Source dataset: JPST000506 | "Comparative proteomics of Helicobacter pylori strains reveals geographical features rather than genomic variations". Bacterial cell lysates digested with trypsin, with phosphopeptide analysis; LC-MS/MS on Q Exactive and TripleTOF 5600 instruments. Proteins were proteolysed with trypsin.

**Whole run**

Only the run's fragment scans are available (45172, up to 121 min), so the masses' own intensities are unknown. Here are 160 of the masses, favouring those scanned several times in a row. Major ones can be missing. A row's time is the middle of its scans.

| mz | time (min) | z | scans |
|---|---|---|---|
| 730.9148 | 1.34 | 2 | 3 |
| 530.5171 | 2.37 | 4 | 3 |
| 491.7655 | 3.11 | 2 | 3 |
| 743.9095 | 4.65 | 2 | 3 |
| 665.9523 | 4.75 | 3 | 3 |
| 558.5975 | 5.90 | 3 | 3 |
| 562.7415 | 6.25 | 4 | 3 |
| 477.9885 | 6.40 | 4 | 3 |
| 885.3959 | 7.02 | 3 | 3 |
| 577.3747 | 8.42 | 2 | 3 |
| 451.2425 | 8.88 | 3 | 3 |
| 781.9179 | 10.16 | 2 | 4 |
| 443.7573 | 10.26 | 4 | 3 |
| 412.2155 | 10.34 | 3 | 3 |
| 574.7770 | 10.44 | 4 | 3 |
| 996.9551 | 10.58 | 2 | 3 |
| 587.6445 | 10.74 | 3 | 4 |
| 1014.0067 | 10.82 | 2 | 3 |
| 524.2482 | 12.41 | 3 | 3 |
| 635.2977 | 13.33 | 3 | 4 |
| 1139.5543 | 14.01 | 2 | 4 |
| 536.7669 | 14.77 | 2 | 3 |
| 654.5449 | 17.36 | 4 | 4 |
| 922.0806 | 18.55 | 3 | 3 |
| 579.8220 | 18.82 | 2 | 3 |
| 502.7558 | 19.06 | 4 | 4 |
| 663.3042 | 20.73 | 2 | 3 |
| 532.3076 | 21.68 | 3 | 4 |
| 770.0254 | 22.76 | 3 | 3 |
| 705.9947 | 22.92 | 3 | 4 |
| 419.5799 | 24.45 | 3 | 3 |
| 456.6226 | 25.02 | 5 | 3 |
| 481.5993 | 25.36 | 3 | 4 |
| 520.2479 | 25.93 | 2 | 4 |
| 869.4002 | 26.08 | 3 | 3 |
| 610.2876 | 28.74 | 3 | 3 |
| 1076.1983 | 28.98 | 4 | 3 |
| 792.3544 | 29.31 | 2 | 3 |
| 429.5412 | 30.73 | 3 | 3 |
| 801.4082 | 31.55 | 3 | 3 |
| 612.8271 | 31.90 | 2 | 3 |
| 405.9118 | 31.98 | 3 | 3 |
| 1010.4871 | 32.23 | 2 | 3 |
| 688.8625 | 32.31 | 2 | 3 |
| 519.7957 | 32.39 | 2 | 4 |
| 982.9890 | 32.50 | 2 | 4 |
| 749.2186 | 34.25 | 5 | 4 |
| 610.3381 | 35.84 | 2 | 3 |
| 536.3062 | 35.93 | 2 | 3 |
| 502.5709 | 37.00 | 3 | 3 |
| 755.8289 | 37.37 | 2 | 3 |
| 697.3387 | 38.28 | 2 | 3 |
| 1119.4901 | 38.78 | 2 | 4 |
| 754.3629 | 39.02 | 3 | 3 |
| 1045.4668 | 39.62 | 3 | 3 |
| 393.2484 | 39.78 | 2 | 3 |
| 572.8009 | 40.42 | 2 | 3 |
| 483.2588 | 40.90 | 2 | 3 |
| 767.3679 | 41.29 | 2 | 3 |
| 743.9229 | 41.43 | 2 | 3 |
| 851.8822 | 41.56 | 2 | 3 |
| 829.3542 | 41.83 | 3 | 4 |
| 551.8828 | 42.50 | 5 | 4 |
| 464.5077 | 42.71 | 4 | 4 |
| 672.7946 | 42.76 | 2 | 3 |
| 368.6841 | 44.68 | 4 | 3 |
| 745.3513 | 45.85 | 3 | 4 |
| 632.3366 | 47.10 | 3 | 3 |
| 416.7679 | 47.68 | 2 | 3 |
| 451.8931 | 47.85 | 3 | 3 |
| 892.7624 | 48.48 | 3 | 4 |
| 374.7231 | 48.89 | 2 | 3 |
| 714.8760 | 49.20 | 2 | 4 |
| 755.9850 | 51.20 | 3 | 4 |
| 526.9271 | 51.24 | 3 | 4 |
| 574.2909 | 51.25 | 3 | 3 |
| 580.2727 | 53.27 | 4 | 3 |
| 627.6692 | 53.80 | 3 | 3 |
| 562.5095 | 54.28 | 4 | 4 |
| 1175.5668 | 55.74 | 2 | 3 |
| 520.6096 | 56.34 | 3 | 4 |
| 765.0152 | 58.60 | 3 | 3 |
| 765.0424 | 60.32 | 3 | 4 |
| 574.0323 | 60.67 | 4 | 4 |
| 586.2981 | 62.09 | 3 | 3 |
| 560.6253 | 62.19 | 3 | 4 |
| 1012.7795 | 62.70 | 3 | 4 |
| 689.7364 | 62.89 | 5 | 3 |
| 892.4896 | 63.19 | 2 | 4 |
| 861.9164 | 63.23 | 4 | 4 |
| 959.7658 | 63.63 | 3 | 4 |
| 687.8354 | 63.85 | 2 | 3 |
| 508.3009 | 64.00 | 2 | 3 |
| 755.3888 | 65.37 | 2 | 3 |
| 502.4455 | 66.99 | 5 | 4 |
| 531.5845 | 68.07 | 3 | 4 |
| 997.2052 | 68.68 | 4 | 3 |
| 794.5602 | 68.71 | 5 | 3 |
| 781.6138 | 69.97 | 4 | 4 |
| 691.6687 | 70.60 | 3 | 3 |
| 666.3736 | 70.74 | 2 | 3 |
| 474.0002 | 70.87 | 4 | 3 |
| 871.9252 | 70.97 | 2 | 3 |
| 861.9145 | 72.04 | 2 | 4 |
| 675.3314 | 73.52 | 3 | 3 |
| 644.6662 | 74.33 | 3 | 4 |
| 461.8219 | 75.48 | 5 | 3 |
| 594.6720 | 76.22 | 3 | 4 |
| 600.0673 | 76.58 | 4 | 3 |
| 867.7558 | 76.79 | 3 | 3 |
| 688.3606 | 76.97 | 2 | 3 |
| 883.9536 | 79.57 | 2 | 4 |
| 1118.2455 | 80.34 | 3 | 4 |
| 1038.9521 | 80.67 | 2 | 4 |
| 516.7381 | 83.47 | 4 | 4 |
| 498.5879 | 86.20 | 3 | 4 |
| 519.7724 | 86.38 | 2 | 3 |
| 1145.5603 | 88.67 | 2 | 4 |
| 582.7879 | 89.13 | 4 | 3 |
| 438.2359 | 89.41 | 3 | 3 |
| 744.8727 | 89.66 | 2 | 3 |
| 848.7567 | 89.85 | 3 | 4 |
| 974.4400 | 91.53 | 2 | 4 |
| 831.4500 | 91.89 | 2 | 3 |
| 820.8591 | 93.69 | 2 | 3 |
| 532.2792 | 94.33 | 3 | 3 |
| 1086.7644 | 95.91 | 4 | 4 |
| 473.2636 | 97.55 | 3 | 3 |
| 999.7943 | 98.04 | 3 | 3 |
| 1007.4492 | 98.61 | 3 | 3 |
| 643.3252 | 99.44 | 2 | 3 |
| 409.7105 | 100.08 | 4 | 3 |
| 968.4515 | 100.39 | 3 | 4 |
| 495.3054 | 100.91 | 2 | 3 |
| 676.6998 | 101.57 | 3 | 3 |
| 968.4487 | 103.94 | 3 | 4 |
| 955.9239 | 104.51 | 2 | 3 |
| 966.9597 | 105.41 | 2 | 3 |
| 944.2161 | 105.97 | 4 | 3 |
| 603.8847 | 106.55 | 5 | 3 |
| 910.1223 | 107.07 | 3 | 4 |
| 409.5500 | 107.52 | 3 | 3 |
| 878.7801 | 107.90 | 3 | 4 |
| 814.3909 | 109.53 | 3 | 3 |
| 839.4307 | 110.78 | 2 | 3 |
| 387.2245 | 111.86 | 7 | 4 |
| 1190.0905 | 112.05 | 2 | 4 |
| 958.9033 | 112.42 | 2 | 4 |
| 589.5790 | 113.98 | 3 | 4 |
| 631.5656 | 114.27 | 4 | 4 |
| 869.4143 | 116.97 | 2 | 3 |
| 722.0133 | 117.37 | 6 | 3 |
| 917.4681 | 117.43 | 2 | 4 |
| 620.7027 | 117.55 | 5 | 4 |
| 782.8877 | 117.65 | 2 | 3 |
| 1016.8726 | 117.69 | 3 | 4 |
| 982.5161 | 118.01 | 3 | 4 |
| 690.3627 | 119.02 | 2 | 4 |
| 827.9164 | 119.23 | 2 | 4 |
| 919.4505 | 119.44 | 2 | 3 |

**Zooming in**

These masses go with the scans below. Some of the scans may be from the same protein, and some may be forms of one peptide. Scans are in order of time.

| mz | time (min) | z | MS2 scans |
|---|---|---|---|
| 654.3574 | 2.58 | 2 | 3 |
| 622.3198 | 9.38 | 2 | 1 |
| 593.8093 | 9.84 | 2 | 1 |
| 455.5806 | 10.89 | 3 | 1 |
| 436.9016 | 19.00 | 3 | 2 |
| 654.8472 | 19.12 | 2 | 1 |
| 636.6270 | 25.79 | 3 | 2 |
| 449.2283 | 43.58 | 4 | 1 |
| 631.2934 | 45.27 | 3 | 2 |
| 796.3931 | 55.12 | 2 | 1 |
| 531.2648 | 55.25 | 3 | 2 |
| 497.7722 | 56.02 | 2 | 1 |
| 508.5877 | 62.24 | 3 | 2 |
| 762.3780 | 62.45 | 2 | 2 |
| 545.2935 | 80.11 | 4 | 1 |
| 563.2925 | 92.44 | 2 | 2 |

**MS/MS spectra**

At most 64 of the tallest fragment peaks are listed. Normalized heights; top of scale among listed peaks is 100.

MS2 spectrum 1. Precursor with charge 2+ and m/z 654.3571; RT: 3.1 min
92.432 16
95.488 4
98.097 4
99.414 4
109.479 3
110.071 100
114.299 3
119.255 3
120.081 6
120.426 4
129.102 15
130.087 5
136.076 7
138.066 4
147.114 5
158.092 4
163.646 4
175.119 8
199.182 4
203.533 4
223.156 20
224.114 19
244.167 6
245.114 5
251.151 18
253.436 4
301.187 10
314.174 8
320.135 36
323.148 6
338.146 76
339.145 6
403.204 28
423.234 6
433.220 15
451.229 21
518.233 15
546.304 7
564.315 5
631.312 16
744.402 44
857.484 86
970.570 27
Best hit: EAHIILLDNNR (confidence 0.99)
Protein: Iron-sulfur cluster-binding protein (DD776_01115, A0A438W3E0)
Peak identities:
92.432 16 unassigned
95.488 4 unassigned
98.097 4 unassigned
99.414 4 unassigned
109.479 3 unassigned
110.071 100 H immonium
114.299 3 unassigned
119.255 3 unassigned
120.081 6 unassigned
120.426 4 unassigned
129.102 15 unassigned
130.087 5 unassigned
136.076 7 unassigned
138.066 4 unassigned
147.114 5 unassigned
158.092 4 y1-NH3
163.646 4 unassigned
175.119 8 y1
199.182 4 unassigned
203.533 4 unassigned
223.156 20 int. HI-CO
224.114 19 unassigned
244.167 6 unassigned
245.114 5 unassigned
251.151 18 int. HI
253.436 4 unassigned
301.187 10 unassigned
314.174 8 unassigned
320.135 36 b3-H2O
323.148 6 unassigned
338.146 76 b3
339.145 6 unassigned
403.204 28 y3
423.234 6 a4
433.220 15 b4-H2O
451.229 21 b4
518.233 15 y4
546.304 7 b5-H2O
564.315 5 b5
631.312 16 y5
744.402 44 y6
857.484 86 y7
970.570 27 y8

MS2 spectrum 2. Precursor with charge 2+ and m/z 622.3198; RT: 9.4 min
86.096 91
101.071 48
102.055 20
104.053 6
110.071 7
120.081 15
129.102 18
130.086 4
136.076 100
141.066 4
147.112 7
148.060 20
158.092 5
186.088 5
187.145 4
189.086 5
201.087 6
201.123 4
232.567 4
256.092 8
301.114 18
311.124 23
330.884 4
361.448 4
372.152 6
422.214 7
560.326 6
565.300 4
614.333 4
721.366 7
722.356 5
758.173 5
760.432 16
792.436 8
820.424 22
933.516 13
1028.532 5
Best hit: [+57.0215]-VQHLEGVIYE (confidence 0.45); else VQH[+57.0215]LEGVIYE (confidence 0.25)
Positional isomers that this scan does not fully resolve.
Protein: Iron-sulfur cluster-binding protein (DD776_01115, A0A438W3E0), if the peptide is right
Peak identities, taking the likeliest candidate:
86.096 91 L/I immonium
101.071 48 Q immonium
102.055 20 E immonium
104.053 6 unassigned
110.071 7 H immonium
120.081 15 unassigned
129.102 18 a1
130.086 4 unassigned
136.076 100 Y immonium
141.066 4 unassigned
147.112 7 unassigned
148.060 20 y1
158.092 5 unassigned
186.088 5 unassigned
187.145 4 unassigned
189.086 5 unassigned
201.087 6 unassigned
201.123 4 unassigned
232.567 4 unassigned
256.092 8 unassigned
301.114 18 unassigned
311.124 23 y2
330.884 4 unassigned
361.448 4 unassigned
372.152 6 unassigned
422.214 7 b3
560.326 6 unassigned
565.300 4 unassigned
614.333 4 unassigned
721.366 7 b6
722.356 5 unassigned
758.173 5 unassigned
760.432 16 unassigned
792.436 8 a7
820.424 22 b7
933.516 13 b8
1028.532 5 unassigned

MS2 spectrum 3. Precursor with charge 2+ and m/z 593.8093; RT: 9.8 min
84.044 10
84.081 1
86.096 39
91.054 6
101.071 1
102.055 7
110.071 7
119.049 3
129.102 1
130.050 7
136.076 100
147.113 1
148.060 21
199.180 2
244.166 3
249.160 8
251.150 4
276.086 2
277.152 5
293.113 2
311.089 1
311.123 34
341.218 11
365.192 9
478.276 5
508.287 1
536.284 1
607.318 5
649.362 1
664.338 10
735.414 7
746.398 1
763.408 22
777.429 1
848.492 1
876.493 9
Best hit: VQHLEGVIYE (confidence 0.99)
Protein: Iron-sulfur cluster-binding protein (DD776_01115, A0A438W3E0)
Peak identities:
84.044 10 E-H2O immonium
84.081 1 unassigned
86.096 39 L/I immonium
91.054 6 unassigned
101.071 1 Q immonium
102.055 7 E immonium
110.071 7 H immonium
119.049 3 unassigned
129.102 1 unassigned
130.050 7 y1-H2O
136.076 100 Y immonium
147.113 1 unassigned
148.060 21 y1
199.180 2 unassigned
244.166 3 unassigned
249.160 8 int. IY-CO
251.150 4 int. HL
276.086 2 unassigned
277.152 5 int. IY
293.113 2 y2-H2O
311.089 1 unassigned
311.123 34 y2
341.218 11 unassigned
365.192 9 b3
478.276 5 b4
508.287 1 unassigned
536.284 1 unassigned
607.318 5 b5
649.362 1 unassigned
664.338 10 b6
735.414 7 a7
746.398 1 unassigned
763.408 22 b7
777.429 1 unassigned
848.492 1 a8
876.493 9 b8

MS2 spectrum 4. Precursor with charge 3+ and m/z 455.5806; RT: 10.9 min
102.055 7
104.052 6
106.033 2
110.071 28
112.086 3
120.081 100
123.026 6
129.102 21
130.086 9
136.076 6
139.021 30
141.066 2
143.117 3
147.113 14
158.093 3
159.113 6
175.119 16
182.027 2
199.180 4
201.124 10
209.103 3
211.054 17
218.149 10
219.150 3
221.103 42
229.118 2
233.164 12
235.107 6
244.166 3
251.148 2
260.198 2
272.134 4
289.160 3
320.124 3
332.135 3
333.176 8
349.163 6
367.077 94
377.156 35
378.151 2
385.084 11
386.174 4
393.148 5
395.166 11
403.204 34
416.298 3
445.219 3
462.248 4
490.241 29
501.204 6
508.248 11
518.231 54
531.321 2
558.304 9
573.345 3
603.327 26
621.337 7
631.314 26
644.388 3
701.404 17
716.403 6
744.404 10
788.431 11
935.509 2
Best hit: [+57.0215]-EAHIILLDNNR (confidence 0.35); else EAH[+57.0215]IILLDNNR (confidence 0.30); else E[+57.0215]AHIILLDNNR (confidence 0.05)
Positional isomers that this scan does not fully resolve.
Protein: Iron-sulfur cluster-binding protein (DD776_01115, A0A438W3E0), if the peptide is right
Peak identities, taking the likeliest candidate:
102.055 7 E immonium
104.052 6 unassigned
106.033 2 unassigned
110.071 28 H immonium
112.086 3 R-NH3 immonium
120.081 100 unassigned
123.026 6 unassigned
129.102 21 unassigned
130.086 9 unassigned
136.076 6 unassigned
139.021 30 unassigned
141.066 2 unassigned
143.117 3 unassigned
147.113 14 unassigned
158.093 3 y1-NH3
159.113 6 unassigned
175.119 16 y1
182.027 2 unassigned
199.180 4 unassigned
201.124 10 unassigned
209.103 3 unassigned
211.054 17 unassigned
218.149 10 unassigned
219.150 3 unassigned
221.103 42 unassigned
229.118 2 unassigned
233.164 12 unassigned
235.107 6 unassigned
244.166 3 unassigned
251.148 2 unassigned
260.198 2 unassigned
272.134 4 y2-NH3
289.160 3 y2
320.124 3 unassigned
332.135 3 unassigned
333.176 8 unassigned
349.163 6 unassigned
367.077 94 unassigned
377.156 35 b3-H2O
378.151 2 unassigned
385.084 11 unassigned
386.174 4 y3-NH3
393.148 5 unassigned
395.166 11 b3
403.204 34 y3
416.298 3 unassigned
445.219 3 unassigned
462.248 4 unassigned
490.241 29 b4-H2O
501.204 6 y4-NH3
508.248 11 b4
518.231 54 y4
531.321 2 unassigned
558.304 9 unassigned
573.345 3 unassigned
603.327 26 b5-H2O
621.337 7 b5
631.314 26 y5
644.388 3 unassigned
701.404 17 unassigned
716.403 6 b6-H2O
744.404 10 y6
788.431 11 unassigned
935.509 2 unassigned

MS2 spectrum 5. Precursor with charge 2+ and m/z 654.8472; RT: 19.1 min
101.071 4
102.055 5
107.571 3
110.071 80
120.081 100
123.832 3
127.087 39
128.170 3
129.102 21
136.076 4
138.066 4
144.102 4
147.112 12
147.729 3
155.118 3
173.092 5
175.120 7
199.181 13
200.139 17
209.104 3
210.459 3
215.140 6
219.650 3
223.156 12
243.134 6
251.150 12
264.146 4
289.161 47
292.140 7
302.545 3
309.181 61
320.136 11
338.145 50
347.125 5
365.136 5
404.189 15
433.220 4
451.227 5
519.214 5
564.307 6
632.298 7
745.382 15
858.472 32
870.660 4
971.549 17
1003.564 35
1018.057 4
Compared with scan 1, this peptide measures about 0.98 Da heavier. Shared peaks include that scan's b3, b4, b5 and y1. Shifted by that mass: that scan's y3 to 404.19, y4 to 519.21, y5 to 632.30, y6 to 745.38, y7 to 858.47.
Best hit: EAHIILLDN[+0.9840]NR (confidence 0.98)
Protein: Iron-sulfur cluster-binding protein (DD776_01115, A0A438W3E0)
Peak identities:
101.071 4 unassigned
102.055 5 a1
107.571 3 unassigned
110.071 80 H immonium
120.081 100 unassigned
123.832 3 unassigned
127.087 39 unassigned
128.170 3 unassigned
129.102 21 unassigned
136.076 4 unassigned
138.066 4 unassigned
144.102 4 unassigned
147.112 12 unassigned
147.729 3 unassigned
155.118 3 unassigned
173.092 5 a2
175.120 7 y1
199.181 13 unassigned
200.139 17 unassigned
209.104 3 int. AH
210.459 3 unassigned
215.140 6 unassigned
219.650 3 unassigned
223.156 12 int. HI-CO
243.134 6 unassigned
251.150 12 int. HI
264.146 4 unassigned
289.161 47 y2
292.140 7 unassigned
302.545 3 unassigned
309.181 61 unassigned
320.136 11 b3-H2O
338.145 50 b3
347.125 5 unassigned
365.136 5 unassigned
404.189 15 y3
433.220 4 b4-H2O
451.227 5 b4
519.214 5 y4
564.307 6 b5
632.298 7 y5
745.382 15 y6
858.472 32 y7
870.660 4 unassigned
971.549 17 y8
1003.564 35 unassigned
1018.057 4 unassigned

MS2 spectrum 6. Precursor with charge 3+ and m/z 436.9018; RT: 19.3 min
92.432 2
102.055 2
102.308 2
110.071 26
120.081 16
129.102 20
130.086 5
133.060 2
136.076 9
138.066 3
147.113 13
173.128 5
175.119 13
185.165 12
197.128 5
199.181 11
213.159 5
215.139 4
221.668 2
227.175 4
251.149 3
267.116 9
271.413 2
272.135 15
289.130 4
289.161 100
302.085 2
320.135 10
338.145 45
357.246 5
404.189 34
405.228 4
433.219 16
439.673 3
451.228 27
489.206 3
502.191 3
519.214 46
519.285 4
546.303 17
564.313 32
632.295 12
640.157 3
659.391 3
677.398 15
The same neutral mass as scan 5, in a different charge state and at about the same time. The peaks in common include scan 5's b3, b4, b5, y1, y2, y3, y4 and y5.
Best hit: EAHIILLDN[+0.9840]NR (confidence 0.98)
Protein: Iron-sulfur cluster-binding protein (DD776_01115, A0A438W3E0)
Peak identities:
92.432 2 unassigned
102.055 2 a1
102.308 2 unassigned
110.071 26 H immonium
120.081 16 unassigned
129.102 20 unassigned
130.086 5 unassigned
133.060 2 unassigned
136.076 9 unassigned
138.066 3 unassigned
147.113 13 unassigned
173.128 5 unassigned
175.119 13 y1
185.165 12 unassigned
197.128 5 unassigned
199.181 11 int. II-CO
213.159 5 unassigned
215.139 4 unassigned
221.668 2 unassigned
227.175 4 int. II
251.149 3 int. HI
267.116 9 unassigned
271.413 2 unassigned
272.135 15 y2-NH3
289.130 4 unassigned
289.161 100 y2
302.085 2 unassigned
320.135 10 b3-H2O
338.145 45 b3
357.246 5 unassigned
404.189 34 y3
405.228 4 unassigned
433.219 16 b4-H2O
439.673 3 unassigned
451.228 27 b4
489.206 3 unassigned
502.191 3 y4-NH3
519.214 46 y4
519.285 4 unassigned
546.303 17 b5-H2O
564.313 32 b5
632.295 12 y5
640.157 3 unassigned
659.391 3 b6-H2O
677.398 15 b6

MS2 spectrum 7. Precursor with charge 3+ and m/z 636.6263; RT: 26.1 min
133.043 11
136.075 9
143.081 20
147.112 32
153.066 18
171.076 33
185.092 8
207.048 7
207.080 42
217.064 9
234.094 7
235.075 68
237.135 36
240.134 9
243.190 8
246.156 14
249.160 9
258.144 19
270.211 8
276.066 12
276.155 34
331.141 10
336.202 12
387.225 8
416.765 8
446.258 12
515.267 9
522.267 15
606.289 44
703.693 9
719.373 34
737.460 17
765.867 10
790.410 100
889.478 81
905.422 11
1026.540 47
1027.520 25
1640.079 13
Best hit: M[+15.9949]STTAC[+57.0215]DVHVAIC[+57.0215]GIEK (confidence 0.99)
Protein: Iron-sulfur cluster-binding protein (DD776_01115, A0A438W3E0)
Peak identities:
133.043 11 C(cam) immonium
136.075 9 unassigned
143.081 20 unassigned
147.112 32 y1
153.066 18 unassigned
171.076 33 b2-CH4SO
185.092 8 unassigned
207.048 7 unassigned
207.080 42 a2
217.064 9 b2-H2O
234.094 7 unassigned
235.075 68 b2
237.135 36 int. VH
240.134 9 unassigned
243.190 8 unassigned
246.156 14 unassigned
249.160 9 unassigned
258.144 19 y2-H2O
270.211 8 unassigned
276.066 12 int. C[+57.0215]D
276.155 34 y2
331.141 10 int. IC[+57.0215]G
336.202 12 int. VHV
387.225 8 unassigned
416.765 8 unassigned
446.258 12 y4
515.267 9 unassigned
522.267 15 unassigned
606.289 44 y5
703.693 9 unassigned
719.373 34 y6
737.460 17 unassigned
765.867 10 unassigned
790.410 100 y7
889.478 81 y8
905.422 11 unassigned
1026.540 47 y9
1027.520 25 unassigned
1640.079 13 unassigned

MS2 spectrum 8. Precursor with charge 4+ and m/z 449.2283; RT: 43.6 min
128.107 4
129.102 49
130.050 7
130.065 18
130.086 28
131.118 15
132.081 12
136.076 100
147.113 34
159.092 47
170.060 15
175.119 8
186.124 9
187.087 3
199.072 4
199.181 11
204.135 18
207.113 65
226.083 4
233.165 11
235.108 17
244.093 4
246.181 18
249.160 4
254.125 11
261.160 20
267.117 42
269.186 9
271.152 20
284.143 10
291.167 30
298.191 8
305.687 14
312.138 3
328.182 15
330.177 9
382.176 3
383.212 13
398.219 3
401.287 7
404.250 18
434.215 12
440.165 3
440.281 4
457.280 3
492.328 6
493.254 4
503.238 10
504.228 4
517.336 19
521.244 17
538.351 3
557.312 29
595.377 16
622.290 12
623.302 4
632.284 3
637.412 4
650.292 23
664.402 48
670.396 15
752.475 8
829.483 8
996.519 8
Best hit: NRYSEWENLRELGK (confidence 0.99)
Protein: Iron-sulfur cluster-binding protein (DD776_01115, A0A438W3E0)
Peak identities:
128.107 4 unassigned
129.102 49 y1-H2O
130.050 7 unassigned
130.065 18 unassigned
130.086 28 y1-NH3
131.118 15 unassigned
132.081 12 unassigned
136.076 100 Y immonium
147.113 34 y1
159.092 47 W immonium
170.060 15 unassigned
175.119 8 unassigned
186.124 9 y2-H2O
187.087 3 unassigned
199.072 4 unassigned
199.181 11 unassigned
204.135 18 y2
207.113 65 unassigned
226.083 4 unassigned
233.165 11 unassigned
235.108 17 unassigned
244.093 4 unassigned
246.181 18 unassigned
249.160 4 unassigned
254.125 11 b2-NH3
261.160 20 unassigned
267.117 42 unassigned
269.186 9 unassigned
271.152 20 b2
284.143 10 unassigned
291.167 30 unassigned
298.191 8 unassigned
305.687 14 unassigned
312.138 3 unassigned
328.182 15 unassigned
330.177 9 unassigned
382.176 3 unassigned
383.212 13 unassigned
398.219 3 unassigned
401.287 7 unassigned
404.250 18 unassigned
434.215 12 b3
440.165 3 unassigned
440.281 4 unassigned
457.280 3 unassigned
492.328 6 unassigned
493.254 4 a4
503.238 10 b4-H2O
504.228 4 unassigned
517.336 19 unassigned
521.244 17 b4
538.351 3 unassigned
557.312 29 unassigned
595.377 16 unassigned
622.290 12 a5
623.302 4 unassigned
632.284 3 b5-H2O
637.412 4 unassigned
650.292 23 b5
664.402 48 unassigned
670.396 15 unassigned
752.475 8 unassigned
829.483 8 y7
996.519 8 unassigned

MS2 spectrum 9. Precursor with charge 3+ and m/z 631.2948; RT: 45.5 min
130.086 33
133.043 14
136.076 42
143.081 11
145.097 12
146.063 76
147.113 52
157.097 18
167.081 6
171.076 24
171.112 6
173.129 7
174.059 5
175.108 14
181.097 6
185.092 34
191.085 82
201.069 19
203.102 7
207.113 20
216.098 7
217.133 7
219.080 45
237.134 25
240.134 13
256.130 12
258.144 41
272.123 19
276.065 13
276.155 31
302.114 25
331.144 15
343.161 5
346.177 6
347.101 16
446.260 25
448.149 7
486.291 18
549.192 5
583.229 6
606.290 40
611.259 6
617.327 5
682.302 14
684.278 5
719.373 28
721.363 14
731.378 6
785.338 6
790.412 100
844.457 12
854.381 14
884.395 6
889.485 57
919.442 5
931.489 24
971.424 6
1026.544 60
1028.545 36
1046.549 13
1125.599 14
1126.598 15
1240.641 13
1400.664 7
Against scan 7, the neutral mass is about 15.99 Da lighter. Shared peaks include that scan's y1, y2, y4, y5, y6, y7, y8 and y9. Moved by the same mass: scan 7's b2 to 219.08.
Best hit: MSTTAC[+57.0215]DVHVAIC[+57.0215]GIEK (confidence 0.99)
Protein: Iron-sulfur cluster-binding protein (DD776_01115, A0A438W3E0)
Peak identities:
130.086 33 y1-NH3
133.043 14 C(cam) immonium
136.076 42 unassigned
143.081 11 unassigned
145.097 12 unassigned
146.063 76 unassigned
147.113 52 y1
157.097 18 unassigned
167.081 6 unassigned
171.076 24 unassigned
171.112 6 int. VA
173.129 7 unassigned
174.059 5 unassigned
175.108 14 int. TT-CO
181.097 6 unassigned
185.092 34 int. TT-H2O
191.085 82 a2
201.069 19 b2-H2O
203.102 7 int. TT
207.113 20 unassigned
216.098 7 unassigned
217.133 7 unassigned
219.080 45 b2
237.134 25 int. VH
240.134 13 unassigned
256.130 12 unassigned
258.144 41 y2-H2O
272.123 19 unassigned
276.065 13 int. C[+57.0215]D
276.155 31 y2
302.114 25 b3-H2O
331.144 15 int. IC[+57.0215]G
343.161 5 unassigned
346.177 6 unassigned
347.101 16 int. AC[+57.0215]D
446.260 25 y4
448.149 7 int. TAC[+57.0215]D
486.291 18 unassigned
549.192 5 unassigned
583.229 6 unassigned
606.290 40 y5
611.259 6 unassigned
617.327 5 unassigned
682.302 14 unassigned
684.278 5 unassigned
719.373 28 y6
721.363 14 unassigned
731.378 6 unassigned
785.338 6 unassigned
790.412 100 y7
844.457 12 unassigned
854.381 14 unassigned
884.395 6 unassigned
889.485 57 y8
919.442 5 unassigned
931.489 24 unassigned
971.424 6 unassigned
1026.544 60 y9
1028.545 36 unassigned
1046.549 13 unassigned
1125.599 14 y10
1126.598 15 y10+i
1240.641 13 y11
1400.664 7 y12

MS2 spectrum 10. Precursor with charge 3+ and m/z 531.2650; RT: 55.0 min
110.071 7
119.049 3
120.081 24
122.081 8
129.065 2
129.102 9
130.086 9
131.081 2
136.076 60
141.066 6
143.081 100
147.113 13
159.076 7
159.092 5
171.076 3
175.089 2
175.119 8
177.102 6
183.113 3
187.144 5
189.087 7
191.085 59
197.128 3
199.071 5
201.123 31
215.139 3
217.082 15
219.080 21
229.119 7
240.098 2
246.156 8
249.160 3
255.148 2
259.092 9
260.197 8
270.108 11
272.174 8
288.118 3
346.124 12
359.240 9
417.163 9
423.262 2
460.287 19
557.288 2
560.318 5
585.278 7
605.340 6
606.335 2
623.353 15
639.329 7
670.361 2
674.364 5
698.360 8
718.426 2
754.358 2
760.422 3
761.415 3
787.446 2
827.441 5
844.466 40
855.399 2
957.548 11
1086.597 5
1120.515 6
Best hit: SMASEEIGLNHYLK (confidence 0.99)
Protein: Iron-sulfur cluster-binding protein (DD776_01115, A0A438W3E0)
Peak identities:
110.071 7 H immonium
119.049 3 unassigned
120.081 24 unassigned
122.081 8 unassigned
129.065 2 unassigned
129.102 9 y1-H2O
130.086 9 y1-NH3
131.081 2 unassigned
136.076 60 Y immonium
141.066 6 unassigned
143.081 100 unassigned
147.113 13 y1
159.076 7 unassigned
159.092 5 unassigned
171.076 3 unassigned
175.089 2 unassigned
175.119 8 unassigned
177.102 6 unassigned
183.113 3 unassigned
187.144 5 unassigned
189.087 7 unassigned
191.085 59 a2
197.128 3 unassigned
199.071 5 unassigned
201.123 31 unassigned
215.139 3 unassigned
217.082 15 unassigned
219.080 21 b2
229.119 7 unassigned
240.098 2 unassigned
246.156 8 unassigned
249.160 3 unassigned
255.148 2 unassigned
259.092 9 unassigned
260.197 8 y2
270.108 11 int. ASE-H2O
272.174 8 unassigned
288.118 3 int. ASE
346.124 12 int. SEE
359.240 9 unassigned
417.163 9 int. ASEE
423.262 2 y3
460.287 19 unassigned
557.288 2 unassigned
560.318 5 y4
585.278 7 unassigned
605.340 6 unassigned
606.335 2 unassigned
623.353 15 unassigned
639.329 7 unassigned
670.361 2 unassigned
674.364 5 y5
698.360 8 unassigned
718.426 2 unassigned
754.358 2 unassigned
760.422 3 unassigned
761.415 3 unassigned
787.446 2 y6
827.441 5 y7-NH3
844.466 40 y7
855.399 2 unassigned
957.548 11 y8
1086.597 5 y9
1120.515 6 unassigned

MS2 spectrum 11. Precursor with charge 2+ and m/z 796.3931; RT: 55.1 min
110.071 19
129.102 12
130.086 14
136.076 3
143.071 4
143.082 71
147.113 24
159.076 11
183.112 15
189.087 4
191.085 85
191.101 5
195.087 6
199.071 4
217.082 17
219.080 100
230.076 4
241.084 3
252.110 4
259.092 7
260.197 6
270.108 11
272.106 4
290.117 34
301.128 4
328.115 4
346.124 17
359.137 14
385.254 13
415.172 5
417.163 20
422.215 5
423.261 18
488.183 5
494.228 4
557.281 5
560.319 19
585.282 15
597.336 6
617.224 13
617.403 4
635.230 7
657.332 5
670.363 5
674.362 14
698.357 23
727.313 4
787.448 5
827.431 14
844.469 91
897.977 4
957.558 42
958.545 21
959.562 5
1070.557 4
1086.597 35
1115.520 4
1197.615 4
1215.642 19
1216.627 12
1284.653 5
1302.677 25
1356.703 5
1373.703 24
Same neutral mass as scan 10, at another charge and at about the same time. The peaks in common include that scan's y2, y3, y4, y5, y6, y7, y8 and y9.
Best hit: SMASEEIGLNHYLK (confidence 0.99)
Protein: Iron-sulfur cluster-binding protein (DD776_01115, A0A438W3E0)
Peak identities:
110.071 19 H immonium
129.102 12 y1-H2O
130.086 14 y1-NH3
136.076 3 Y immonium
143.071 4 unassigned
143.082 71 unassigned
147.113 24 y1
159.076 11 int. AS
183.112 15 unassigned
189.087 4 int. SE-CO
191.085 85 a2
191.101 5 unassigned
195.087 6 unassigned
199.071 4 int. SE-H2O
217.082 17 int. SE
219.080 100 b2
230.076 4 unassigned
241.084 3 int. EE-H2O
252.110 4 int. NH
259.092 7 int. EE
260.197 6 y2
270.108 11 unassigned
272.106 4 b3-H2O
290.117 34 b3
301.128 4 int. HY
328.115 4 int. SEE-H2O
346.124 17 int. SEE
359.137 14 b4-H2O
385.254 13 unassigned
415.172 5 int. NHY
417.163 20 int. ASEE
422.215 5 int. GLNH
423.261 18 y3
488.183 5 b5-H2O
494.228 4 unassigned
557.281 5 unassigned
560.319 19 y4
585.282 15 unassigned
597.336 6 unassigned
617.224 13 b6-H2O
617.403 4 unassigned
635.230 7 b6
657.332 5 y5-NH3
670.363 5 unassigned
674.362 14 y5
698.357 23 unassigned
727.313 4 unassigned
787.448 5 y6
827.431 14 y7-NH3
844.469 91 y7
897.977 4 unassigned
957.558 42 y8
958.545 21 unassigned
959.562 5 unassigned
1070.557 4 unassigned
1086.597 35 y9
1115.520 4 unassigned
1197.615 4 y10-H2O
1215.642 19 y10
1216.627 12 unassigned
1284.653 5 y11-H2O
1302.677 25 y11
1356.703 5 unassigned
1373.703 24 y12

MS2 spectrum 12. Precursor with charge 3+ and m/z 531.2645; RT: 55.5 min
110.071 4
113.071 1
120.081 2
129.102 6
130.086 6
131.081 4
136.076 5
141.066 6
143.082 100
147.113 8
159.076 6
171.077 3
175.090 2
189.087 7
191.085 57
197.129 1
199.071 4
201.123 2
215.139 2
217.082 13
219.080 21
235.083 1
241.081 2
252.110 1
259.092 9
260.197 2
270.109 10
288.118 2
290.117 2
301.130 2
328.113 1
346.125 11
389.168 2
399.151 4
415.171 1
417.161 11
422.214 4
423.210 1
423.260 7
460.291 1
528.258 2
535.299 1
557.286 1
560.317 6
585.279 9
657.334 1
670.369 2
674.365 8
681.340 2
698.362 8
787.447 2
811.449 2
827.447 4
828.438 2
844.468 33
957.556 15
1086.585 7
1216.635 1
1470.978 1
The same neutral mass as scan 11, in a different charge state and at about the same time. Shared peaks include that scan's y2, y3, y4, y5, y6, y7, y8 and y9.
Best hit: SMASEEIGLNHYLK (confidence 0.99)
Protein: Iron-sulfur cluster-binding protein (DD776_01115, A0A438W3E0)
Peak identities:
110.071 4 H immonium
113.071 1 unassigned
120.081 2 unassigned
129.102 6 y1-H2O
130.086 6 y1-NH3
131.081 4 int. AS-CO
136.076 5 Y immonium
141.066 6 int. AS-H2O
143.082 100 unassigned
147.113 8 y1
159.076 6 int. AS
171.077 3 unassigned
175.090 2 unassigned
189.087 7 int. SE-CO
191.085 57 a2
197.129 1 unassigned
199.071 4 int. SE-H2O
201.123 2 unassigned
215.139 2 unassigned
217.082 13 int. SE
219.080 21 b2
235.083 1 unassigned
241.081 2 int. EE-H2O
252.110 1 int. NH
259.092 9 int. EE
260.197 2 y2
270.109 10 int. ASE-H2O
288.118 2 int. ASE
290.117 2 b3
301.130 2 int. HY
328.113 1 int. SEE-H2O
346.125 11 int. SEE
389.168 2 unassigned
399.151 4 unassigned
415.171 1 int. NHY
417.161 11 int. ASEE
422.214 4 int. GLNH
423.210 1 unassigned
423.260 7 y3
460.291 1 unassigned
528.258 2 int. LNHY
535.299 1 unassigned
557.286 1 unassigned
560.317 6 y4
585.279 9 unassigned
657.334 1 y5-NH3
670.369 2 unassigned
674.365 8 y5
681.340 2 unassigned
698.362 8 unassigned
787.447 2 y6
811.449 2 unassigned
827.447 4 y7-NH3
828.438 2 unassigned
844.468 33 y7
957.556 15 y8
1086.585 7 y9
1216.635 1 unassigned
1470.978 1 unassigned

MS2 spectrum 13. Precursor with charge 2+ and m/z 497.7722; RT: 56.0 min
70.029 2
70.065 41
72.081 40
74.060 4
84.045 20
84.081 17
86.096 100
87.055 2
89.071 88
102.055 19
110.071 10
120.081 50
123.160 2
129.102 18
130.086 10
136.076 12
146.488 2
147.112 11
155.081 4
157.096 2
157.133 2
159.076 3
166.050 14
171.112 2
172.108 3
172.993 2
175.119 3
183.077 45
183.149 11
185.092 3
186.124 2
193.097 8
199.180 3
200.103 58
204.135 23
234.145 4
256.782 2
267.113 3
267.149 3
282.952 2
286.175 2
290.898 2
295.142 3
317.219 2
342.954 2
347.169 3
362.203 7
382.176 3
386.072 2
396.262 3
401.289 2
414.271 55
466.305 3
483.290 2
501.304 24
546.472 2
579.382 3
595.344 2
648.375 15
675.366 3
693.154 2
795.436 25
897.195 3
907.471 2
Best hit: AQFFSPLGK (confidence 0.99)
Protein: Iron-sulfur cluster-binding protein (DD776_01115, A0A438W3E0)
Peak identities:
70.029 2 unassigned
70.065 41 P immonium
72.081 40 unassigned
74.060 4 unassigned
84.045 20 Q-NH3 immonium
84.081 17 K-NH3 immonium
86.096 100 L/I immonium
87.055 2 unassigned
89.071 88 unassigned
102.055 19 unassigned
110.071 10 unassigned
120.081 50 F immonium
123.160 2 unassigned
129.102 18 y1-H2O
130.086 10 y1-NH3
136.076 12 unassigned
146.488 2 unassigned
147.112 11 y1
155.081 4 unassigned
157.096 2 int. SP-CO
157.133 2 unassigned
159.076 3 unassigned
166.050 14 unassigned
171.112 2 int. LG
172.108 3 a2
172.993 2 unassigned
175.119 3 unassigned
183.077 45 b2-NH3
183.149 11 unassigned
185.092 3 int. SP
186.124 2 y2-H2O
193.097 8 unassigned
199.180 3 unassigned
200.103 58 b2
204.135 23 y2
234.145 4 unassigned
256.782 2 unassigned
267.113 3 unassigned
267.149 3 int. FF-CO
282.952 2 unassigned
286.175 2 unassigned
290.898 2 unassigned
295.142 3 int. FF
317.219 2 y3
342.954 2 unassigned
347.169 3 b3
362.203 7 unassigned
382.176 3 int. FFS
386.072 2 unassigned
396.262 3 y4-H2O
401.289 2 unassigned
414.271 55 y4
466.305 3 unassigned
483.290 2 y5-H2O
501.304 24 y5
546.472 2 unassigned
579.382 3 unassigned
595.344 2 unassigned
648.375 15 y6
675.366 3 unassigned
693.154 2 unassigned
795.436 25 y7
897.195 3 unassigned
907.471 2 unassigned

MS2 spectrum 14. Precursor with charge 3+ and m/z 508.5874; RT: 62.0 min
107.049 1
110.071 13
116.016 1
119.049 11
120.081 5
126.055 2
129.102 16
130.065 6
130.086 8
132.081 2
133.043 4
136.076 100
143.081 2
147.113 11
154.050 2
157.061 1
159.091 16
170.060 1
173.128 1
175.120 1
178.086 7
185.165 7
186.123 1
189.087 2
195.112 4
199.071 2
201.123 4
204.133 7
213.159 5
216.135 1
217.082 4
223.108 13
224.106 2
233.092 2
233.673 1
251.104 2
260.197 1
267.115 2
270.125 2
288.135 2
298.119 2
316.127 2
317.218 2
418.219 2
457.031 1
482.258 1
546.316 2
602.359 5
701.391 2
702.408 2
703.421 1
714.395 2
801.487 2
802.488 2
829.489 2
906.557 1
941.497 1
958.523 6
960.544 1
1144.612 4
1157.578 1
Compared with scan 8, this peptide measures about 270.14 Da lighter. The peaks in common include scan 8's y1, y2 and y7. Shifted by that mass: that scan's b4 to 251.10 (b2 here).
Best hit: YSEWENLRELGK (confidence 0.99)
Protein: Iron-sulfur cluster-binding protein (DD776_01115, A0A438W3E0)
Peak identities:
107.049 1 unassigned
110.071 13 unassigned
116.016 1 unassigned
119.049 11 unassigned
120.081 5 unassigned
126.055 2 unassigned
129.102 16 y1-H2O
130.065 6 unassigned
130.086 8 y1-NH3
132.081 2 unassigned
133.043 4 unassigned
136.076 100 Y immonium
143.081 2 unassigned
147.113 11 y1
154.050 2 unassigned
157.061 1 unassigned
159.091 16 W immonium
170.060 1 unassigned
173.128 1 unassigned
175.120 1 unassigned
178.086 7 unassigned
185.165 7 unassigned
186.123 1 y2-H2O
189.087 2 int. SE-CO
195.112 4 unassigned
199.071 2 int. SE-H2O
201.123 4 unassigned
204.133 7 y2
213.159 5 unassigned
216.135 1 unassigned
217.082 4 int. SE
223.108 13 a2
224.106 2 unassigned
233.092 2 b2-H2O
233.673 1 unassigned
251.104 2 b2
260.197 1 unassigned
267.115 2 unassigned
270.125 2 unassigned
288.135 2 int. EW-CO
298.119 2 int. EW-H2O
316.127 2 int. EW
317.218 2 y3
418.219 2 unassigned
457.031 1 unassigned
482.258 1 unassigned
546.316 2 unassigned
602.359 5 y5
701.391 2 unassigned
702.408 2 unassigned
703.421 1 unassigned
714.395 2 unassigned
801.487 2 unassigned
802.488 2 unassigned
829.489 2 y7
906.557 1 unassigned
941.497 1 y8-NH3
958.523 6 y8
960.544 1 unassigned
1144.612 4 y9
1157.578 1 unassigned

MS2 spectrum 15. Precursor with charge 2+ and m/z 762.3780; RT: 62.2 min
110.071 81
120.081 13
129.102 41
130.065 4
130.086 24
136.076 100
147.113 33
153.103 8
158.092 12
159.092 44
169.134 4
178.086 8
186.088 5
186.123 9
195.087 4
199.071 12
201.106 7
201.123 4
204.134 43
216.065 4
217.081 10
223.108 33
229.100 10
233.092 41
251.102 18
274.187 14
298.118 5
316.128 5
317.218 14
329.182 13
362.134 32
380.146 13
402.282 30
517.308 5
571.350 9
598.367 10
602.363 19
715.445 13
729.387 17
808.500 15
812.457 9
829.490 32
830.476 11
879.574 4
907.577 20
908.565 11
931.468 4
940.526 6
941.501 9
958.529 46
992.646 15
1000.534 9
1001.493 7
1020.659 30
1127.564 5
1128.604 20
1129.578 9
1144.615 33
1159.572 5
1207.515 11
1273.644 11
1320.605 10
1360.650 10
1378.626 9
Same neutral mass as scan 14, at another charge and at about the same time. The peaks in common include that scan's b2, y1, y2, y3, y5, y7, y8 and y9.
Best hit: YSEWENLRELGK (confidence 0.99)
Protein: Iron-sulfur cluster-binding protein (DD776_01115, A0A438W3E0)
Peak identities:
110.071 81 unassigned
120.081 13 unassigned
129.102 41 y1-H2O
130.065 4 unassigned
130.086 24 y1-NH3
136.076 100 Y immonium
147.113 33 y1
153.103 8 unassigned
158.092 12 unassigned
159.092 44 W immonium
169.134 4 unassigned
178.086 8 unassigned
186.088 5 unassigned
186.123 9 y2-H2O
195.087 4 unassigned
199.071 12 int. SE-H2O
201.106 7 unassigned
201.123 4 unassigned
204.134 43 y2
216.065 4 unassigned
217.081 10 int. SE
223.108 33 a2
229.100 10 unassigned
233.092 41 b2-H2O
251.102 18 b2
274.187 14 unassigned
298.118 5 int. EW-H2O
316.128 5 int. EW
317.218 14 y3
329.182 13 unassigned
362.134 32 b3-H2O
380.146 13 b3
402.282 30 unassigned
517.308 5 unassigned
571.350 9 unassigned
598.367 10 unassigned
602.363 19 y5
715.445 13 y6
729.387 17 unassigned
808.500 15 unassigned
812.457 9 y7-NH3
829.490 32 y7
830.476 11 unassigned
879.574 4 unassigned
907.577 20 unassigned
908.565 11 unassigned
931.468 4 unassigned
940.526 6 y8-H2O
941.501 9 y8-NH3
958.529 46 y8
992.646 15 unassigned
1000.534 9 unassigned
1001.493 7 unassigned
1020.659 30 unassigned
1127.564 5 unassigned
1128.604 20 unassigned
1129.578 9 unassigned
1144.615 33 y9
1159.572 5 unassigned
1207.515 11 unassigned
1273.644 11 y10
1320.605 10 unassigned
1360.650 10 unassigned
1378.626 9 unassigned
Probably mixed in: RLTNIPLVLHGASAIPDDVRK (3+), giving 402.28 -> y3; 517.31 -> y4; 598.37 -> b5; 729.39 -> y6; 808.50 -> b7; 907.58 -> b8; 1000.53 -> y9; 1020.66 -> b9; 1128.60 -> y11

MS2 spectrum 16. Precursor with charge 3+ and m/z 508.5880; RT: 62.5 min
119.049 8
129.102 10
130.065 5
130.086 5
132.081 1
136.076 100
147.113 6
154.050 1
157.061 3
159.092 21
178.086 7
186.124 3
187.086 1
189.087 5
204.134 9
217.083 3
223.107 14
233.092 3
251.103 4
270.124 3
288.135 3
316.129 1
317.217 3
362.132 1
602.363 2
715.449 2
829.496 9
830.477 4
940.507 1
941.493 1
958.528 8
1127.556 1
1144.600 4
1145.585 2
Same neutral mass as scan 15, at another charge and at about the same time. The peaks in common include scan 15's y1, y2, y3, y5, y6, y7, y8 and y9.
Best hit: YSEWENLRELGK (confidence 0.99)
Protein: Iron-sulfur cluster-binding protein (DD776_01115, A0A438W3E0)
Peak identities:
119.049 8 unassigned
129.102 10 y1-H2O
130.065 5 unassigned
130.086 5 y1-NH3
132.081 1 unassigned
136.076 100 Y immonium
147.113 6 y1
154.050 1 unassigned
157.061 3 unassigned
159.092 21 W immonium
178.086 7 unassigned
186.124 3 y2-H2O
187.086 1 unassigned
189.087 5 int. SE-CO
204.134 9 y2
217.083 3 int. SE
223.107 14 a2
233.092 3 b2-H2O
251.103 4 b2
270.124 3 unassigned
288.135 3 int. EW-CO
316.129 1 int. EW
317.217 3 y3
362.132 1 b3-H2O
602.363 2 y5
715.449 2 y6
829.496 9 y7
830.477 4 unassigned
940.507 1 y8-H2O
941.493 1 y8-NH3
958.528 8 y8
1127.556 1 unassigned
1144.600 4 y9
1145.585 2 unassigned

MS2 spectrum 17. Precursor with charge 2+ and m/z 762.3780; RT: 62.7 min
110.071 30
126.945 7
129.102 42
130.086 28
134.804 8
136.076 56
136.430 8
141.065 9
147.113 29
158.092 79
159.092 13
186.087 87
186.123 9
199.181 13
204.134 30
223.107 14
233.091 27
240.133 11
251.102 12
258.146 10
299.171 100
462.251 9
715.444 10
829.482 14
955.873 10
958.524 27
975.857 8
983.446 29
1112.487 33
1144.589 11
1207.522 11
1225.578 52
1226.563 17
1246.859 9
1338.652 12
The same precursor as scan 15. Shared peaks include scan 15's b2, y1, y2, y6, y7, y8 and y9.
Best hit: YSEWENLRELGK (confidence 0.99)
Protein: Iron-sulfur cluster-binding protein (DD776_01115, A0A438W3E0)
Peak identities:
110.071 30 unassigned
126.945 7 unassigned
129.102 42 y1-H2O
130.086 28 y1-NH3
134.804 8 unassigned
136.076 56 Y immonium
136.430 8 unassigned
141.065 9 unassigned
147.113 29 y1
158.092 79 unassigned
159.092 13 W immonium
186.087 87 unassigned
186.123 9 y2-H2O
199.181 13 unassigned
204.134 30 y2
223.107 14 a2
233.091 27 b2-H2O
240.133 11 unassigned
251.102 12 b2
258.146 10 unassigned
299.171 100 unassigned
462.251 9 unassigned
715.444 10 y6
829.482 14 y7
955.873 10 unassigned
958.524 27 y8
975.857 8 unassigned
983.446 29 unassigned
1112.487 33 unassigned
1144.589 11 y9
1207.522 11 b9
1225.578 52 unassigned
1226.563 17 unassigned
1246.859 9 unassigned
1338.652 12 unassigned

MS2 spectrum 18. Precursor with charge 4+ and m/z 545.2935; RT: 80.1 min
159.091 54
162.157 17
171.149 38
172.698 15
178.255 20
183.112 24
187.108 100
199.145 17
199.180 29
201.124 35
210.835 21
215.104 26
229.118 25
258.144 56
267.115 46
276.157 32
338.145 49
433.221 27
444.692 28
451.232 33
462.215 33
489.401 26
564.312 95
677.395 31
Relative to scan 1, this peptide measures about 870.45 Da heavier. Shared peaks include scan 1's b3, b4 and b5.
Best hit: EAHIILLDNNRSNILADEK (confidence 0.90)
Protein: Iron-sulfur cluster-binding protein (DD776_01115, A0A438W3E0)
Peak identities:
159.091 54 unassigned
162.157 17 unassigned
171.149 38 unassigned
172.698 15 unassigned
178.255 20 unassigned
183.112 24 unassigned
187.108 100 unassigned
199.145 17 unassigned
199.180 29 unassigned
201.124 35 int. LD-CO
210.835 21 unassigned
215.104 26 unassigned
229.118 25 int. LD
258.144 56 y2-H2O
267.115 46 unassigned
276.157 32 y2
338.145 49 b3
433.221 27 b4-H2O
444.692 28 unassigned
451.232 33 b4
462.215 33 y4
489.401 26 unassigned
564.312 95 b5
677.395 31 b6

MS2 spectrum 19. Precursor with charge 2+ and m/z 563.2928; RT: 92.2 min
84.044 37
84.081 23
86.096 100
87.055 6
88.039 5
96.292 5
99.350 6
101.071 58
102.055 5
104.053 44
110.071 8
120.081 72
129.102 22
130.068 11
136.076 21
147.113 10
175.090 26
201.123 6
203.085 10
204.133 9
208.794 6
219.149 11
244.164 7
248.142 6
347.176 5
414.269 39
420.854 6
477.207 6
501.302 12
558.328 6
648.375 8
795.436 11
Relative to scan 13, this peptide measures about 131.04 Da heavier. The peaks in common include that scan's y1, y2, y4, y5, y6 and y7.
Best hit: MAQFFSPLGK (confidence 0.99)
Protein: Iron-sulfur cluster-binding protein (DD776_01115, A0A438W3E0)
Peak identities:
84.044 37 Q-NH3 immonium
84.081 23 K-NH3 immonium
86.096 100 L/I immonium
87.055 6 unassigned
88.039 5 unassigned
96.292 5 unassigned
99.350 6 unassigned
101.071 58 Q immonium
102.055 5 unassigned
104.053 44 M immonium
110.071 8 unassigned
120.081 72 F immonium
129.102 22 y1-H2O
130.068 11 unassigned
136.076 21 unassigned
147.113 10 y1
175.090 26 a2
201.123 6 unassigned
203.085 10 b2
204.133 9 y2
208.794 6 unassigned
219.149 11 unassigned
244.164 7 unassigned
248.142 6 unassigned
347.176 5 unassigned
414.269 39 y4
420.854 6 unassigned
477.207 6 unassigned
501.302 12 y5
558.328 6 unassigned
648.375 8 y6
795.436 11 y7

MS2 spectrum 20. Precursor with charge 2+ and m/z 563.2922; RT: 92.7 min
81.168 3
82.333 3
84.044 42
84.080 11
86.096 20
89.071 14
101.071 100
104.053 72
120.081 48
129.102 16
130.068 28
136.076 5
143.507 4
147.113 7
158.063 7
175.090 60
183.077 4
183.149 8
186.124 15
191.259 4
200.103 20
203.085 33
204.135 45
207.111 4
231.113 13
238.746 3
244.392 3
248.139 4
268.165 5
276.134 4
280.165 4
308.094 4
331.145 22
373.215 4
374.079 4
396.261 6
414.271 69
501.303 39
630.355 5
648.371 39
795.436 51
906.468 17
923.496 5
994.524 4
The same precursor as scan 19. Recurring here: scan 19's b2, y1, y2, y4, y5, y6 and y7.
Best hit: MAQFFSPLGK (confidence 0.99)
Protein: Iron-sulfur cluster-binding protein (DD776_01115, A0A438W3E0)
Peak identities:
81.168 3 unassigned
82.333 3 unassigned
84.044 42 Q-NH3 immonium
84.080 11 K-NH3 immonium
86.096 20 L/I immonium
89.071 14 unassigned
101.071 100 Q immonium
104.053 72 M immonium
120.081 48 F immonium
129.102 16 y1-H2O
130.068 28 unassigned
136.076 5 unassigned
143.507 4 unassigned
147.113 7 y1
158.063 7 unassigned
175.090 60 a2
183.077 4 unassigned
183.149 8 unassigned
186.124 15 y2-H2O
191.259 4 unassigned
200.103 20 int. AQ
203.085 33 b2
204.135 45 y2
207.111 4 unassigned
231.113 13 unassigned
238.746 3 unassigned
244.392 3 unassigned
248.139 4 int. QF-CO
268.165 5 int. PLG
276.134 4 int. QF
280.165 4 unassigned
308.094 4 unassigned
331.145 22 b3
373.215 4 unassigned
374.079 4 unassigned
396.261 6 y4-H2O
414.271 69 y4
501.303 39 y5
630.355 5 y6-H2O
648.371 39 y6
795.436 51 y7
906.468 17 y8-NH3
923.496 5 y8
994.524 4 y9

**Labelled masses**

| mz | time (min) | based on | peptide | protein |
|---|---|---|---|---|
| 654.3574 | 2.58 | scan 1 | EAHIILLDNNR | Iron-sulfur cluster-binding protein (A0A438W3E0) |
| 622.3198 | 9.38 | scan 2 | [+57.0215]-VQHLEGVIYE (only a guess) | Iron-sulfur cluster-binding protein (A0A438W3E0), if the peptide is right |
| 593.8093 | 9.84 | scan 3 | VQHLEGVIYE | Iron-sulfur cluster-binding protein (A0A438W3E0) |
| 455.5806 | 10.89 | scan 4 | [+57.0215]-EAHIILLDNNR (only a guess) | Iron-sulfur cluster-binding protein (A0A438W3E0), if the peptide is right |
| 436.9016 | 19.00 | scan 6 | EAHIILLDN[+0.9840]NR | Iron-sulfur cluster-binding protein (A0A438W3E0) |
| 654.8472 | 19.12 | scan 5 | EAHIILLDN[+0.9840]NR | Iron-sulfur cluster-binding protein (A0A438W3E0) |
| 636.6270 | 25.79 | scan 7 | M[+15.9949]STTAC[+57.0215]DVHVAIC[+57.0215]GIEK | Iron-sulfur cluster-binding protein (A0A438W3E0) |
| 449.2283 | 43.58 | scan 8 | NRYSEWENLRELGK | Iron-sulfur cluster-binding protein (A0A438W3E0) |
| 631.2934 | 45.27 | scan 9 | MSTTAC[+57.0215]DVHVAIC[+57.0215]GIEK | Iron-sulfur cluster-binding protein (A0A438W3E0) |
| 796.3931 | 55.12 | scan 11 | SMASEEIGLNHYLK | Iron-sulfur cluster-binding protein (A0A438W3E0) |
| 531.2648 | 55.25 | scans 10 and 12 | SMASEEIGLNHYLK | Iron-sulfur cluster-binding protein (A0A438W3E0) |
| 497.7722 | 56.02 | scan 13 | AQFFSPLGK | Iron-sulfur cluster-binding protein (A0A438W3E0) |
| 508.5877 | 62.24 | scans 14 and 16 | YSEWENLRELGK | Iron-sulfur cluster-binding protein (A0A438W3E0) |
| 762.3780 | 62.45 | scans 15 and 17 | YSEWENLRELGK | Iron-sulfur cluster-binding protein (A0A438W3E0) |
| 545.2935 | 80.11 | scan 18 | EAHIILLDNNRSNILADEK | Iron-sulfur cluster-binding protein (A0A438W3E0) |
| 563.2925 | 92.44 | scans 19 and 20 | MAQFFSPLGK | Iron-sulfur cluster-binding protein (A0A438W3E0) |

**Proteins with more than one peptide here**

- Scans 1, 3, 5, 6, 7, 8, 9, 10, 11, 12, 13, 14, 15, 16, 17, 18, 19 and 20: 9 peptides of Iron-sulfur cluster-binding protein (DD776_01115, A0A438W3E0). These scans cover residues 44-57, 115-128, 228-244, 289-307, 434-443 and 472-481 of its 481 residues. Scans 2 and 4 may belong here too.